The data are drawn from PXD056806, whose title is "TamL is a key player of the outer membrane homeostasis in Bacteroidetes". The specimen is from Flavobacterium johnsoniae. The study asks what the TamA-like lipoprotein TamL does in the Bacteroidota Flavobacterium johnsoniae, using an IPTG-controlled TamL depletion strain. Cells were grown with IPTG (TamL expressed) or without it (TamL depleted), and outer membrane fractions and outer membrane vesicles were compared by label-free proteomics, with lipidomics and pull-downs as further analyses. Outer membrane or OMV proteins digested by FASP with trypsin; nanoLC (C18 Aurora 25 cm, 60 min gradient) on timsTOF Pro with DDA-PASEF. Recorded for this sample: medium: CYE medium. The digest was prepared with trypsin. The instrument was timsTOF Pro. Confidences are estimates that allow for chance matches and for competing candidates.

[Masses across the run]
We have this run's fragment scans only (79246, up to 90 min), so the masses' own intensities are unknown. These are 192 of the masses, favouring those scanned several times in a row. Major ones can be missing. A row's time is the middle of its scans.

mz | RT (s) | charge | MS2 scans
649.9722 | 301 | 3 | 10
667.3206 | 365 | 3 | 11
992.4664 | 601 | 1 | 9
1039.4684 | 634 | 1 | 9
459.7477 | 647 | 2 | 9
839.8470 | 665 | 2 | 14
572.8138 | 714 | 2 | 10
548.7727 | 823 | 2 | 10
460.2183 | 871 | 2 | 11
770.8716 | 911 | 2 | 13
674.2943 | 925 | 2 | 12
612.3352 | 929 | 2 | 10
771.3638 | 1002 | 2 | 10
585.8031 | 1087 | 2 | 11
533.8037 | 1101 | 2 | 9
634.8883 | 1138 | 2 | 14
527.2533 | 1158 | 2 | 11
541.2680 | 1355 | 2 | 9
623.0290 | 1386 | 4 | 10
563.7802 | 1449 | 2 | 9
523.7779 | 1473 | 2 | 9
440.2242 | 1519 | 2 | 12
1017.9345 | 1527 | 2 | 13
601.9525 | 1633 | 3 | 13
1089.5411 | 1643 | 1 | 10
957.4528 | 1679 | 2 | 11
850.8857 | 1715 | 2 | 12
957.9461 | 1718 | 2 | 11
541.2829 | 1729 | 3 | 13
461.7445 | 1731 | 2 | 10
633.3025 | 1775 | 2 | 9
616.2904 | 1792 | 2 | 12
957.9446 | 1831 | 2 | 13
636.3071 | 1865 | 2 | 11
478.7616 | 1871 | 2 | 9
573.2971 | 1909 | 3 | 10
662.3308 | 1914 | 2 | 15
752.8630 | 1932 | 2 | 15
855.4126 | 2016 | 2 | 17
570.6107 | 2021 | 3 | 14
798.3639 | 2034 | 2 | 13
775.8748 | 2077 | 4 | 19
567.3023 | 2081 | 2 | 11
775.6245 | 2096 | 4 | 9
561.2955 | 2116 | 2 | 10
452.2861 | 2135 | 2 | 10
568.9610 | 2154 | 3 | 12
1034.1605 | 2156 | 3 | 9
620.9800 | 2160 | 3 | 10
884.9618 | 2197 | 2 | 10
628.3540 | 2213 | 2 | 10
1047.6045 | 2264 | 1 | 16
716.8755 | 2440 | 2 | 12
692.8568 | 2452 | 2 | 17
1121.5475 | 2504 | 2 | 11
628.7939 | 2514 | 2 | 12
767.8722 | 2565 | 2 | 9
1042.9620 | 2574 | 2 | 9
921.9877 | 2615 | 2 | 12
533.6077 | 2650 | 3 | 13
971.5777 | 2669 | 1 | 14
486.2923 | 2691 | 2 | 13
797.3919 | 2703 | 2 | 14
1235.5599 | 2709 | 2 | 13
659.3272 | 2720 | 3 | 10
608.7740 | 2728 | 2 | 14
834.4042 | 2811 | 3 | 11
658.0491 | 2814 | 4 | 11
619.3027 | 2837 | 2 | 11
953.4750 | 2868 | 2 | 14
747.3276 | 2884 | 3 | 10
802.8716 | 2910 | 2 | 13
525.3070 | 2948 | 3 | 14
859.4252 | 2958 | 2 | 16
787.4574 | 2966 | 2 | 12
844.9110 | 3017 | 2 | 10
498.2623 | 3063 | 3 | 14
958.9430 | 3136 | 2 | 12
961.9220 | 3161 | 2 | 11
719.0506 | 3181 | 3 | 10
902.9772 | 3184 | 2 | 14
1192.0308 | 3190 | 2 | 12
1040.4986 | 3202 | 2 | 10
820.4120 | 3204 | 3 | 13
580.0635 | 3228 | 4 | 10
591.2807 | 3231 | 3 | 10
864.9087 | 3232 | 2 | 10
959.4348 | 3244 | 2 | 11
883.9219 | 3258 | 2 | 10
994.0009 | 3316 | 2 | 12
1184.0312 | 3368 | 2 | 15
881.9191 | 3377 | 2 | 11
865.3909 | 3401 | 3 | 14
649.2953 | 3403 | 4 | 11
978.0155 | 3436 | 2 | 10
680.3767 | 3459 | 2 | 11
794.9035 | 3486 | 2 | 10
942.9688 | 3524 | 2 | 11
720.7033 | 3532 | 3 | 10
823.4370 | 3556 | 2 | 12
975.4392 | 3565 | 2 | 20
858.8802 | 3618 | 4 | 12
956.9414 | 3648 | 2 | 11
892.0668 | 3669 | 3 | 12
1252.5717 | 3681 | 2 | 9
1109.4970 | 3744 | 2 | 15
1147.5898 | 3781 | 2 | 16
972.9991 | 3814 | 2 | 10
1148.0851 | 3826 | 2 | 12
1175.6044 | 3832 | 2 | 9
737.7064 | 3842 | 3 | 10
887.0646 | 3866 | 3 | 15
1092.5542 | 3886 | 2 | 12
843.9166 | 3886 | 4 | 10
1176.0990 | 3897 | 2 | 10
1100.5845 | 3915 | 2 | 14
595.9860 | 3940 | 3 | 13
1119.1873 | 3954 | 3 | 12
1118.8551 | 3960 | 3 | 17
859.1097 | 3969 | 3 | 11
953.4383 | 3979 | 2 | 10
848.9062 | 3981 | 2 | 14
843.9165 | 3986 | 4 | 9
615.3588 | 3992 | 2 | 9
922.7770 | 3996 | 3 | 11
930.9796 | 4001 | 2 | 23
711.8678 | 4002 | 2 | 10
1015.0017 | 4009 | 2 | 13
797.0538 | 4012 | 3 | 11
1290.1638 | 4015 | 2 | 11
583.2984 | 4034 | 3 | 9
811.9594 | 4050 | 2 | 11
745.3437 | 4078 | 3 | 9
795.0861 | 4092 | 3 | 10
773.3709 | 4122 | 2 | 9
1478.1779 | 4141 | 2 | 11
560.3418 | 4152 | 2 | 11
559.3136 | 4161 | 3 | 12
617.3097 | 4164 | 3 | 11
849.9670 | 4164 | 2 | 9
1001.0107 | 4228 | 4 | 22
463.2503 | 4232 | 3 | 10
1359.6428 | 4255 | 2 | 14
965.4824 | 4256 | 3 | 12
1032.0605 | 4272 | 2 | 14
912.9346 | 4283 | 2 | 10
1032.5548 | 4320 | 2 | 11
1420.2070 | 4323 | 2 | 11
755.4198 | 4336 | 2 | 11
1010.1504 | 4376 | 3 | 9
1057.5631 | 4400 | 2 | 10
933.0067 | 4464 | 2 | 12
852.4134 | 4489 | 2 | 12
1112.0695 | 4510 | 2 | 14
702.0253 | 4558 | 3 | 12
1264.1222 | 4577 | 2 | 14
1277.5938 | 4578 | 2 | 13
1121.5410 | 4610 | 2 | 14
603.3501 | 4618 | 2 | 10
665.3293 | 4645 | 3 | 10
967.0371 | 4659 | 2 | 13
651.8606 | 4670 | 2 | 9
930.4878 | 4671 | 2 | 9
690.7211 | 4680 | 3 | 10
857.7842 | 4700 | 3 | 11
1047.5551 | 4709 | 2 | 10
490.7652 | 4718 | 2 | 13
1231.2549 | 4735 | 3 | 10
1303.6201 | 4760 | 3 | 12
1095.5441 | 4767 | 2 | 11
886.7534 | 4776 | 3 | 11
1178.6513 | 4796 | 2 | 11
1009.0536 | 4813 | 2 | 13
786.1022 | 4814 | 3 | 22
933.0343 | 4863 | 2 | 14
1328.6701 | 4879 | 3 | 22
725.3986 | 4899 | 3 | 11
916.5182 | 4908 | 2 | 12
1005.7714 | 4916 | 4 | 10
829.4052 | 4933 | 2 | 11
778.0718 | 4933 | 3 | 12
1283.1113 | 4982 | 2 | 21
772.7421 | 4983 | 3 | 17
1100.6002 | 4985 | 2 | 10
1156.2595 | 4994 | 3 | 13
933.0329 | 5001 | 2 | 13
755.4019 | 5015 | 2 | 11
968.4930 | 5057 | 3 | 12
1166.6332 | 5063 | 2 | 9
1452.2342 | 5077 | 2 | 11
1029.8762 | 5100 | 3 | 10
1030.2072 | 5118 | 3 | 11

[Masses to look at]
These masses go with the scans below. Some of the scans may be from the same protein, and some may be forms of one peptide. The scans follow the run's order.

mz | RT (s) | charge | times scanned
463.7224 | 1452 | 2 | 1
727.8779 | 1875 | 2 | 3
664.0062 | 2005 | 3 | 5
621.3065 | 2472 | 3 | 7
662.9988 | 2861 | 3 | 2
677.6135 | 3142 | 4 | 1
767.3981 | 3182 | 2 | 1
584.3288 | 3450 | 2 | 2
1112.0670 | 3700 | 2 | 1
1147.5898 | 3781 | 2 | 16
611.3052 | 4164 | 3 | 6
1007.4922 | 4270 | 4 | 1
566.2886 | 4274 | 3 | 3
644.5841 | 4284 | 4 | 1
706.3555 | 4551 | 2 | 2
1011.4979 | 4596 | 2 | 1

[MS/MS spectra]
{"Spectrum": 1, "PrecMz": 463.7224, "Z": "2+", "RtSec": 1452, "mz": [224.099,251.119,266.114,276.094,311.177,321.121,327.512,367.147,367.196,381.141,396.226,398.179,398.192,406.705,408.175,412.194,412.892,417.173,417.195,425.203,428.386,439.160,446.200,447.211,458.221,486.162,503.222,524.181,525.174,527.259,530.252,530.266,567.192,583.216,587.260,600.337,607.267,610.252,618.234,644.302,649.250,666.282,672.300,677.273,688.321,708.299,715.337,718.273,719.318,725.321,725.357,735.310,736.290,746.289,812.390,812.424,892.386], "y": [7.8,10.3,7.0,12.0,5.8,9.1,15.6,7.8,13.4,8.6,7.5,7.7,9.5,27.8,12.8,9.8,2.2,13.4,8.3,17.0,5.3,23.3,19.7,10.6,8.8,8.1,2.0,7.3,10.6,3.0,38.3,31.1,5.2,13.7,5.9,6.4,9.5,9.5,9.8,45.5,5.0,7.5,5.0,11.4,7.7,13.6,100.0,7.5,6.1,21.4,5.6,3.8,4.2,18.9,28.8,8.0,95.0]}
Candidates:
1. NPANYGYK	99%
Assigned peaks: 266.114 (b(3)-NH3+), 367.196 (y(3)+), 406.705 (y(7)++), 446.200 (internal PANY), 503.222 (internal PANYG), 530.266 (y(4)+), 644.302 (y(5)+), 666.282 (internal PANYGY), 715.337 (y(6)+), 812.390 (y(7)+)

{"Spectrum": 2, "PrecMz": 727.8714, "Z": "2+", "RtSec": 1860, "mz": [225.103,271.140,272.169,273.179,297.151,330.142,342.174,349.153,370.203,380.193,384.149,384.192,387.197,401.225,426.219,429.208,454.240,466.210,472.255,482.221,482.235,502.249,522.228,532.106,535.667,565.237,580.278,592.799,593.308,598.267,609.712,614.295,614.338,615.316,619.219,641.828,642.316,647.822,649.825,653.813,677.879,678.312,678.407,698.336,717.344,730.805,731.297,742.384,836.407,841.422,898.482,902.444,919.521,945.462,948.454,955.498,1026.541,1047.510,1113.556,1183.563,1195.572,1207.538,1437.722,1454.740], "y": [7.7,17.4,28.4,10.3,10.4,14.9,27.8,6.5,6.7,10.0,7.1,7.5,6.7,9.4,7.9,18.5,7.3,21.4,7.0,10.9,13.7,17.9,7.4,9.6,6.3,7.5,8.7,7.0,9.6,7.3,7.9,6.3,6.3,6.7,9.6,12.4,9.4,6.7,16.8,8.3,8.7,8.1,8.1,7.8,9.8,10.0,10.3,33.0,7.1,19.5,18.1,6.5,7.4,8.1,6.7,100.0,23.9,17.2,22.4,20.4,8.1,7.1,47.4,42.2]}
Candidates:
1. GVNASAGGVQINDPR	99%
Assigned peaks: 271.140 (b(3)+), 272.169 (y(2)+), 342.174 (b(4)+), 387.197 (y(3)+), 429.208 (b(5)+), 482.235 (b(6)-H2O+), 592.799 (y(12)++), 614.295 (b(8)+), 649.825 (y(13)++), 742.384 (y(6)+), 841.422 (b(10)+), 898.482 (y(8)+), 955.498 (y(9)+), 1026.541 (y(10)+), 1113.556 (y(11)+), 1183.563 (b(13)+), 1454.740 (precursor+)

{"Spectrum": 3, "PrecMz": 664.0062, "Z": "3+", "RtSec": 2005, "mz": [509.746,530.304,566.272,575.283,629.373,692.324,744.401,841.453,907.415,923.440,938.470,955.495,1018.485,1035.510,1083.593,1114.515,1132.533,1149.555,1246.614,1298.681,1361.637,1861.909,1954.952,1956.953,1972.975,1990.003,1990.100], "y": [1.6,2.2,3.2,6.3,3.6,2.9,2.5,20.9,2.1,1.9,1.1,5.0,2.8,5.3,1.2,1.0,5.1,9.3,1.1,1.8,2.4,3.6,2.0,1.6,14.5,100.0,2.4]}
Candidates:
1. KGDYLDTNKNPDVNLGAR	90%
Assigned peaks: 509.746 (b(9)-NH3++), 530.304 (y(5)+), 566.272 (b(10)-H2O++), 575.283 (b(10)++), 629.373 (y(6)+), 692.324 (b(6)+), 744.401 (y(7)+), 841.453 (y(8)+), 907.415 (b(8)+), 938.470 (y(9)-NH3+), 955.495 (y(9)+), 1018.485 (b(9)-NH3+), 1035.510 (b(9)+), 1083.593 (y(10)+), 1132.533 (b(10)-NH3+), 1149.555 (b(10)+), 1246.614 (b(11)+), 1298.681 (y(12)+), 1361.637 (b(12)+), 1861.909 (y(17)+), 1990.003 (precursor+)

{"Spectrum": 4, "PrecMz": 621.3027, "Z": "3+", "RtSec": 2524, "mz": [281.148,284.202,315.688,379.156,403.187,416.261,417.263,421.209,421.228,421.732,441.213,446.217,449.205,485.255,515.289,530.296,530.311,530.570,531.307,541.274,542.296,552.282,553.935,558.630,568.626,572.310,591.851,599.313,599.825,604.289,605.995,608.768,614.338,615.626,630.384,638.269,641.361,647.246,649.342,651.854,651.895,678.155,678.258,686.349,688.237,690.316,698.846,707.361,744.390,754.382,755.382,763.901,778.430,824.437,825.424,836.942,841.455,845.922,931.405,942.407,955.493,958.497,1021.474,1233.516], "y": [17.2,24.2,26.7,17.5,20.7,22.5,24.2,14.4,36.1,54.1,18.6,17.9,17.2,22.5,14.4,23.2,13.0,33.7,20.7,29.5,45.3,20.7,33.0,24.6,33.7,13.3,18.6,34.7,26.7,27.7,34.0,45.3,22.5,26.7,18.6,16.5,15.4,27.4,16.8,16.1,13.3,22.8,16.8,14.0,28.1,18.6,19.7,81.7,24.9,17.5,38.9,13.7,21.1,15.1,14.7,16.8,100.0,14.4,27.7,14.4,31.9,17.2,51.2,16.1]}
Compared with scan 3, this peptide measures about 128.11 Da lighter. Recurring here: that scan's y(5)+, y(7)+, y(8)+ and y(9)+. Shifted by that mass: scan 3's b(12)+ to 1233.516 (b(11)+ here).
Candidates:
1. GDYLDTNKNPDVNLGAR	99%
Assigned peaks: 416.261 (y(4)+), 421.209 (a(4)+), 421.228 (y(8)++), 449.205 (b(4)+), 530.311 (y(5)+), 542.296 (y(10)++), 599.313 (y(11)++), 608.768 (b(11)-NH3++), 615.626 (precursor-NH3+++), 698.846 (y(13)-NH3++), 707.361 (y(13)++), 744.390 (y(7)+), 755.382 (y(14)-NH3++), 763.901 (y(14)++), 824.437 (y(8)-NH3+), 841.455 (y(8)+), 955.493 (y(9)+), 1021.474 (b(9)+), 1233.516 (b(11)+)

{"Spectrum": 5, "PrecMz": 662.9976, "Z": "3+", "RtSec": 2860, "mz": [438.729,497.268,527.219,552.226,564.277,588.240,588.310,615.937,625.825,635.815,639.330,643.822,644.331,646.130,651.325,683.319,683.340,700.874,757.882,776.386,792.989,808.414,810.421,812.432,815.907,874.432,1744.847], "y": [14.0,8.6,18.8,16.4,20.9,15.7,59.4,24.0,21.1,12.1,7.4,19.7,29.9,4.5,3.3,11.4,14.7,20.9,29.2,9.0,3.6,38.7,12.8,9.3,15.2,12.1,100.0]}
Candidates:
1. EIETDLGKPMPSTGNLER	90%
Assigned peaks: 588.240 (b(5)+), 588.310 (y(5)+), 643.822 (y(12)++), 683.319 (b(6)-H2O+), 757.882 (y(14)++), 776.386 (y(7)+), 808.414 (y(15)++), 1744.847 (y(16)+)

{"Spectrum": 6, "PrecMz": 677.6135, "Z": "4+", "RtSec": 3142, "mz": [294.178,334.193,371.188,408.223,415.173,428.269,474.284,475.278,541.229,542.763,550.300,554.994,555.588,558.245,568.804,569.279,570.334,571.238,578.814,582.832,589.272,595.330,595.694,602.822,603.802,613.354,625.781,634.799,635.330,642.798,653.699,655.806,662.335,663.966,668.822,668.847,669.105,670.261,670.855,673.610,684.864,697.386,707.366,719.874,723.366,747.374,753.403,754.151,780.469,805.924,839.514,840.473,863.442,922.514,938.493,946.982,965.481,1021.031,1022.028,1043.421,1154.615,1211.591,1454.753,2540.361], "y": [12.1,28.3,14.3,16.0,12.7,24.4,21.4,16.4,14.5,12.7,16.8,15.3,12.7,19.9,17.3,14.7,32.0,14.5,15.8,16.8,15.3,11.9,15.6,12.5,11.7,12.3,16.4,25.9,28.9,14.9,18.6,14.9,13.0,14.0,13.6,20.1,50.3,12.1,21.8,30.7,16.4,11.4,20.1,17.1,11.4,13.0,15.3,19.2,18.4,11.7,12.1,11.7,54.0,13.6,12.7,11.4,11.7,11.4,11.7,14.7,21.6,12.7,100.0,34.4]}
Candidates:
1. TRAGIAPLTTDGVNASAGGVQINDPRR	90%
Assigned peaks: 334.193 (b(7)++), 428.269 (y(3)+), 568.804 (b(12)-H2O++), 570.334 (b(6)+), 635.330 (y(12)++), 662.335 (y(13)-NH3++), 670.855 (y(13)++), 719.874 (b(15)++), 753.403 (y(6)-NH3+), 780.469 (b(8)+), 805.924 (y(16)++), 863.442 (y(17)++), 1021.031 (y(20)++), 1154.615 (b(12)+), 1454.753 (y(14)+)

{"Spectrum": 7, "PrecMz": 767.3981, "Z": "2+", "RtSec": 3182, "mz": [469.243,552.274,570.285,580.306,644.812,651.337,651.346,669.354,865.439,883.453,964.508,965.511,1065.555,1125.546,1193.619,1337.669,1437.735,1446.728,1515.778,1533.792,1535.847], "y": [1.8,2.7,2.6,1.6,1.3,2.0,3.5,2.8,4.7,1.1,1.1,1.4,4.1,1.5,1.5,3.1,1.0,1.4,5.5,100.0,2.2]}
Candidates:
1. PVGSQTVVDANGYVK	99%
Assigned peaks: 469.243 (b(5)+), 552.274 (b(6)-H2O+), 570.285 (b(6)+), 580.306 (y(5)+), 651.346 (y(6)+), 669.354 (b(7)+), 865.439 (y(8)+), 883.453 (b(9)+), 964.508 (y(9)+), 1065.555 (y(10)+), 1125.546 (b(12)+), 1193.619 (y(11)+), 1337.669 (y(13)+), 1533.792 (precursor+)

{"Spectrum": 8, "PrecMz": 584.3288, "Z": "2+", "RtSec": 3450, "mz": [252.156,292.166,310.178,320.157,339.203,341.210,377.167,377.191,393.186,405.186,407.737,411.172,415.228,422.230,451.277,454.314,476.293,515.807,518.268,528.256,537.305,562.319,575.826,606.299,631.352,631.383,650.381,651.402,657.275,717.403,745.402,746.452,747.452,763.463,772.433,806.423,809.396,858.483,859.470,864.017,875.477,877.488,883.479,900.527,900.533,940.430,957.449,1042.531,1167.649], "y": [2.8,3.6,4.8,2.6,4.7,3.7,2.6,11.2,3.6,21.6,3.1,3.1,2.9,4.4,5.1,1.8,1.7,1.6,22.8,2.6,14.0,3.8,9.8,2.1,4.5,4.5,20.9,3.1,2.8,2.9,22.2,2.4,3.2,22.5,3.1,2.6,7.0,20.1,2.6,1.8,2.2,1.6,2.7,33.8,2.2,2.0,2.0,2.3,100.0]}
Candidates: unknown

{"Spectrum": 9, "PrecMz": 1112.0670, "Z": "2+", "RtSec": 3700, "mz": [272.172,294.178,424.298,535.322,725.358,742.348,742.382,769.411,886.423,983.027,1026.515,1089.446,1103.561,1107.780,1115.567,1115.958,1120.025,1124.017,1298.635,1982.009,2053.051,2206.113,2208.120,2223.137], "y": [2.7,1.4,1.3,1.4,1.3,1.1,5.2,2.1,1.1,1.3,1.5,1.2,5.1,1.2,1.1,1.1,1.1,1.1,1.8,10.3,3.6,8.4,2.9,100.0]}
Candidates:
1. GIAPLTTDGVNASAGGVQINDPR	90%
Assigned peaks: 272.172 (y(2)+), 535.322 (b(6)-H2O+), 725.358 (y(6)-NH3+), 742.382 (y(6)+), 769.411 (b(8)+), 886.423 (y(18)++), 1026.515 (y(10)+), 1103.561 (precursor-NH3++), 1298.635 (y(13)+), 1982.009 (y(20)+), 2053.051 (y(21)+), 2223.137 (precursor+)

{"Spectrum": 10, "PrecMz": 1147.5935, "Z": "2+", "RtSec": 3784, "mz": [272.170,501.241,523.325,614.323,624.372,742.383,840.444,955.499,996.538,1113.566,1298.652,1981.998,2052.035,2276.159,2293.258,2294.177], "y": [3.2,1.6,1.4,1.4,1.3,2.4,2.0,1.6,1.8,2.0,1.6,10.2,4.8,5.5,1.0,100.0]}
Compared with scan 9, the neutral mass is about 71.05 Da heavier. Shared peaks include scan 9's y(2)+, y(6)+, y(13)+ and y(20)+.
Candidates:
1. AGIAPLTTDGVNASAGGVQINDPR	90%
Assigned peaks: 272.170 (y(2)+), 501.241 (y(4)+), 523.325 (b(6)+), 614.323 (y(5)+), 624.372 (b(7)+), 742.383 (y(6)+), 840.444 (b(9)+), 955.499 (y(9)+), 996.538 (b(11)+), 1113.566 (y(11)+), 1298.652 (y(13)+), 1981.998 (y(20)+), 2294.177 (precursor+)

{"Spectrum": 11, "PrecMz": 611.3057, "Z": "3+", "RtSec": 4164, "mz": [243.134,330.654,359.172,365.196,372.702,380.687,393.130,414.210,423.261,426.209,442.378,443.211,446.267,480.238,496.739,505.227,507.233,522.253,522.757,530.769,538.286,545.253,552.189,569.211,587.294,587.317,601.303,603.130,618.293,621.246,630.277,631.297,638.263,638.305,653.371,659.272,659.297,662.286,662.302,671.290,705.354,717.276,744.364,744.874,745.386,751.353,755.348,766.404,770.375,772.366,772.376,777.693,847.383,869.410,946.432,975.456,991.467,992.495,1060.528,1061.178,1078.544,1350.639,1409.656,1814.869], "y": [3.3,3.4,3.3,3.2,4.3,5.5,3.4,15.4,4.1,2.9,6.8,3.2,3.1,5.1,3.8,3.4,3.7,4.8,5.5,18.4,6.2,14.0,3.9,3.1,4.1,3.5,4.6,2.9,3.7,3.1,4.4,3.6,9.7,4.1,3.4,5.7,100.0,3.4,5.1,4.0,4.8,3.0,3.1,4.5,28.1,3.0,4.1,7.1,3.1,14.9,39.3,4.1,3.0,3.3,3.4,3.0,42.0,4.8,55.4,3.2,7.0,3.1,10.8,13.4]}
Candidates:
1. HYLMNIPT(-18.01)NDIDLYK	80%
Assigned peaks: 359.172 (internal LMN), 414.210 (b(3)+), 423.261 (y(3)+), 426.209 (b(7)-H2O++), 522.253 (y(9)-NH3++), 522.757 (y(9)-NH3++ isotope), 530.769 (y(9)++), 538.286 (y(4)+), 545.253 (b(4)+), 587.317 (y(10)++), 659.297 (b(5)+), 755.348 (b(6)-NH3+), 766.404 (y(6)+), 772.376 (b(6)+), 1060.528 (y(9)+), 1409.656 (b(12)+)

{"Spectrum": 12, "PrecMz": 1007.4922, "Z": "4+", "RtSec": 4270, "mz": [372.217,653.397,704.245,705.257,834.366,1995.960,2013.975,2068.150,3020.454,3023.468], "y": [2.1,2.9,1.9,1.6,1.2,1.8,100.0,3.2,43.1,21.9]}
Candidates:
1. LNM(+15.99)QPVGVIGELC(+57.02)ISGESLSNGYLNNEELTNEKFIE	60%
Assigned peaks: 1995.960 (b(19)-H2O+), 2013.975 (b(19)+)

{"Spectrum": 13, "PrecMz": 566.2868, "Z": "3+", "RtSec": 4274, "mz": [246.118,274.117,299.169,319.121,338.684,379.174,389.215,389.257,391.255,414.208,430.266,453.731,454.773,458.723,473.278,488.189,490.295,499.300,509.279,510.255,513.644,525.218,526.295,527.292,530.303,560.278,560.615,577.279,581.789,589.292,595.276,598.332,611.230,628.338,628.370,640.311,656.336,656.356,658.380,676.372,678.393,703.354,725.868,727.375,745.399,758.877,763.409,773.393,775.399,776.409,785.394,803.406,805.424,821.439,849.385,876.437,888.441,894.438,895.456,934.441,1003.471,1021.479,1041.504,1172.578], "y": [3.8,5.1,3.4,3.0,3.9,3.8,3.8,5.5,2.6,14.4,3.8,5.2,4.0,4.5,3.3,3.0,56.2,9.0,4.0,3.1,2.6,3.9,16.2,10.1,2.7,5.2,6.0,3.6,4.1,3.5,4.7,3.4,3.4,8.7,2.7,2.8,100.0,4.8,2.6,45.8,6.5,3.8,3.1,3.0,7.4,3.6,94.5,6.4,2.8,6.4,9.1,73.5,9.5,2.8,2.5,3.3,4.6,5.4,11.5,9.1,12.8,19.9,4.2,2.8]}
Candidates:
1. ERQIEFMSWTTLR	99%
Assigned peaks: 274.117 (internal SW), 389.257 (y(3)+), 414.208 (b(3)+), 458.723 (b(7)-H2O++), 473.278 (y(4)-NH3+), 490.295 (y(4)+), 499.300 (a(4)+), 509.279 (b(4)-H2O+), 527.292 (b(4)+), 560.278 (precursor-H2O+++), 560.615 (precursor-NH3+++), 577.279 (y(9)-NH3++), 595.276 (b(9)-H2O++), 628.338 (a(5)+), 656.336 (b(5)+), 658.380 (y(5)-H2O+), 676.372 (y(5)+), 745.399 (y(6)-H2O+), 763.409 (y(6)+), 775.399 (y(12)-H2O++), 785.394 (b(6)-H2O+), 803.406 (b(6)+), 876.437 (y(7)-H2O+), 894.438 (y(7)+), 934.441 (b(7)+), 1003.471 (b(8)-H2O+), 1021.479 (b(8)+), 1041.504 (y(8)+)

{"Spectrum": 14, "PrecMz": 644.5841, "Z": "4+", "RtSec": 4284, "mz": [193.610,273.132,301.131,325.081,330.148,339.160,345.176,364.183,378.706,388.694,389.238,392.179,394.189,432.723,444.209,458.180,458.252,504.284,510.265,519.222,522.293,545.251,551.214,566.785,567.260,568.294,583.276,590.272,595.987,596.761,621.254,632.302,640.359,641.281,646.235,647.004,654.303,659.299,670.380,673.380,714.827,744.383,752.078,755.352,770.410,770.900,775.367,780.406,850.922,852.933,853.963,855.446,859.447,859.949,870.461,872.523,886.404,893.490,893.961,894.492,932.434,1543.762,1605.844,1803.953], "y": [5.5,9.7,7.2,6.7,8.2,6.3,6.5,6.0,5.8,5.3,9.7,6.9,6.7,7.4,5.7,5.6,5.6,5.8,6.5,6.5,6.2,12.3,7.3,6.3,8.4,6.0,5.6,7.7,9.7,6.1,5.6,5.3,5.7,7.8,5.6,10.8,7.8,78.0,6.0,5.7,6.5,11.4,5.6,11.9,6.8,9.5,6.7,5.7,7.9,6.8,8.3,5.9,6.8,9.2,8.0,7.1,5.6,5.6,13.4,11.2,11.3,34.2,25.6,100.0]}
Candidates:
1. HYLMNIPTNDIDLYKAQGVELK	90%
Assigned peaks: 273.132 (b(4)++), 301.131 (b(2)+), 330.148 (b(5)++), 389.238 (y(3)+), 392.179 (internal DLY), 444.209 (internal TNDI), 545.251 (b(4)+), 641.281 (b(5)-H2O+), 659.299 (b(5)+), 673.380 (y(6)+), 755.352 (b(6)-NH3+), 853.963 (y(15)++), 872.523 (y(8)+), 893.490 (y(16)-H2O++), 893.961 (y(16)-NH3++), 1605.844 (y(14)+), 1803.953 (y(16)+)

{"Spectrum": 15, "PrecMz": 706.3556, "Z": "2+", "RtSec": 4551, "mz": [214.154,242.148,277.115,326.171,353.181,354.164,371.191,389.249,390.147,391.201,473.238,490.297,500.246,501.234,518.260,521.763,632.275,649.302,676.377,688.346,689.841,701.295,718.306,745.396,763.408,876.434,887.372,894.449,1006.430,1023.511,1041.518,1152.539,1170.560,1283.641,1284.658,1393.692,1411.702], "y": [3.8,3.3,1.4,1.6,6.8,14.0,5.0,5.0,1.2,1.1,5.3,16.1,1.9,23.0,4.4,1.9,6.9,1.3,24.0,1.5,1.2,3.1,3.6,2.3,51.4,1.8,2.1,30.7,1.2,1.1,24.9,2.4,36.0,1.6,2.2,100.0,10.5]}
Against scan 13, the neutral mass is about 285.14 Da lighter. Shared peaks include that scan's y(3)+, y(4)+, y(5)+, y(6)+, y(7)+ and y(8)+. Moved by the same mass: scan 13's b(4)+ to 242.148 (b(2)+ here), b(5)+ to 371.191 (b(3)+ here), b(6)+ to 518.260 (b(4)+ here), b(7)+ to 649.302 (b(5)+ here).
Candidates:
1. QIEFMSWTTLR	99%
Assigned peaks: 214.154 (a(2)+), 242.148 (b(2)+), 277.115 (internal EF), 353.181 (b(3)-H2O+), 354.164 (b(3)-NH3+), 371.191 (b(3)+), 389.249 (y(3)+), 490.297 (y(4)+), 500.246 (b(4)-H2O+), 501.234 (b(4)-NH3+), 518.260 (b(4)+), 632.275 (b(5)-NH3+), 649.302 (b(5)+), 676.377 (y(5)+), 745.396 (y(6)-H2O+), 763.408 (y(6)+), 876.434 (y(7)-H2O+), 894.449 (y(7)+), 1006.430 (b(8)-NH3+), 1023.511 (y(8)-H2O+), 1041.518 (y(8)+), 1152.539 (y(9)-H2O+), 1170.560 (y(9)+), 1283.641 (y(10)+), 1411.702 (precursor+)

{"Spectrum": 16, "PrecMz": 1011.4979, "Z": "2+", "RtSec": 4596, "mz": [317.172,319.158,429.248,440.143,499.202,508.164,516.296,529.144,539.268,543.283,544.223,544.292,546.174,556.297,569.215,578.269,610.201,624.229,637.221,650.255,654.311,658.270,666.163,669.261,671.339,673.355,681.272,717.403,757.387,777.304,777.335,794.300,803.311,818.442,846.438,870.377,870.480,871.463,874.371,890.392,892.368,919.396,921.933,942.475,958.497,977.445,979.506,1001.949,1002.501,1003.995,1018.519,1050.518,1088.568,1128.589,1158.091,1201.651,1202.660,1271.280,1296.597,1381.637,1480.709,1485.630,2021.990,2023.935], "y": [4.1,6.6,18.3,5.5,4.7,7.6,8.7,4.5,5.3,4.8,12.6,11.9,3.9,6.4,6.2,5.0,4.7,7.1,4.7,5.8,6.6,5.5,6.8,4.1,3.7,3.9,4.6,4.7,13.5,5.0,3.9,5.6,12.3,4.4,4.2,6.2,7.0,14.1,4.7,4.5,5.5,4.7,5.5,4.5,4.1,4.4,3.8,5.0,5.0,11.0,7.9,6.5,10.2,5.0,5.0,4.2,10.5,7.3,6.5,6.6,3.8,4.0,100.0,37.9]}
Candidates:
1. IAEDDNYLAFLDVNPNAK	90%
Assigned peaks: 429.248 (y(4)+), 543.283 (y(5)+), 544.223 (b(5)+), 658.270 (b(6)+), 757.387 (y(7)+), 803.311 (b(7)-H2O+), 870.480 (y(8)+), 1002.501 (precursor-H2O++), 1088.568 (y(10)+), 1201.651 (y(11)+), 2021.990 (precursor+)

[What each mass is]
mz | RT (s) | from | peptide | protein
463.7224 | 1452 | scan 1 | NPANYGYK | RagB/SusD domain protein (A5FAF6)
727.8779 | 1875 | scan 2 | GVNASAGGVQINDPR | RagB/SusD domain protein (A5FAF6)
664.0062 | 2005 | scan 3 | KGDYLDTNKNPDVNLGAR | RagB/SusD domain protein (A5FAF6)
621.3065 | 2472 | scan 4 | GDYLDTNKNPDVNLGAR | RagB/SusD domain protein (A5FAF6)
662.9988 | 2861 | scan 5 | EIETDLGKPMPSTGNLER | ung
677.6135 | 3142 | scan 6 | TRAGIAPLTTDGVNASAGGVQINDPRR | RagB/SusD domain protein (A5FAF6)
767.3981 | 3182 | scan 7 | PVGSQTVVDANGYVK | RagB/SusD domain protein (A5FAF6)
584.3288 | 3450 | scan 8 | unknown | -
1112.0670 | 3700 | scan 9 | GIAPLTTDGVNASAGGVQINDPR | RagB/SusD domain protein (A5FAF6)
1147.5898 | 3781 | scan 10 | AGIAPLTTDGVNASAGGVQINDPR | RagB/SusD domain protein (A5FAF6)
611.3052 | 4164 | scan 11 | HYLMNIPT(-18.01)NDIDLYK (uncertain) | RagB/SusD domain protein (A5FAF6), if the peptide is right
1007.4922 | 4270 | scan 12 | LNM(+15.99)QPVGVIGELC(+57.02)ISGESLSNGYLNNEELTNEKFIE (uncertain) | Nonribosomal peptide synthetase (A5FI38), if the peptide is right
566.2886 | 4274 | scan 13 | ERQIEFMSWTTLR | RagB/SusD domain protein (A5FAF6)
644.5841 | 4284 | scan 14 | HYLMNIPTNDIDLYKAQGVELK | RagB/SusD domain protein (A5FAF6)
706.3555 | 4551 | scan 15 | QIEFMSWTTLR | RagB/SusD domain protein (A5FAF6)
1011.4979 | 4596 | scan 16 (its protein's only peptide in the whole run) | IAEDDNYLAFLDVNPNAK | Histidine triad (HIT) family protein (A0A1M6R7D0) (rests on one peptide)

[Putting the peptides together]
- Scans 1, 2, 3, 4, 6, 7, 9, 10, 13, 14 and 15: 11 peptides of RagB/SusD domain protein (Fjoh_4815, A5FAF6). These scans cover residues 352-359, 435-461, 482-494, 503-520, 524-538 and 551-572 of its 577 residues. Scan 11 may belong here too.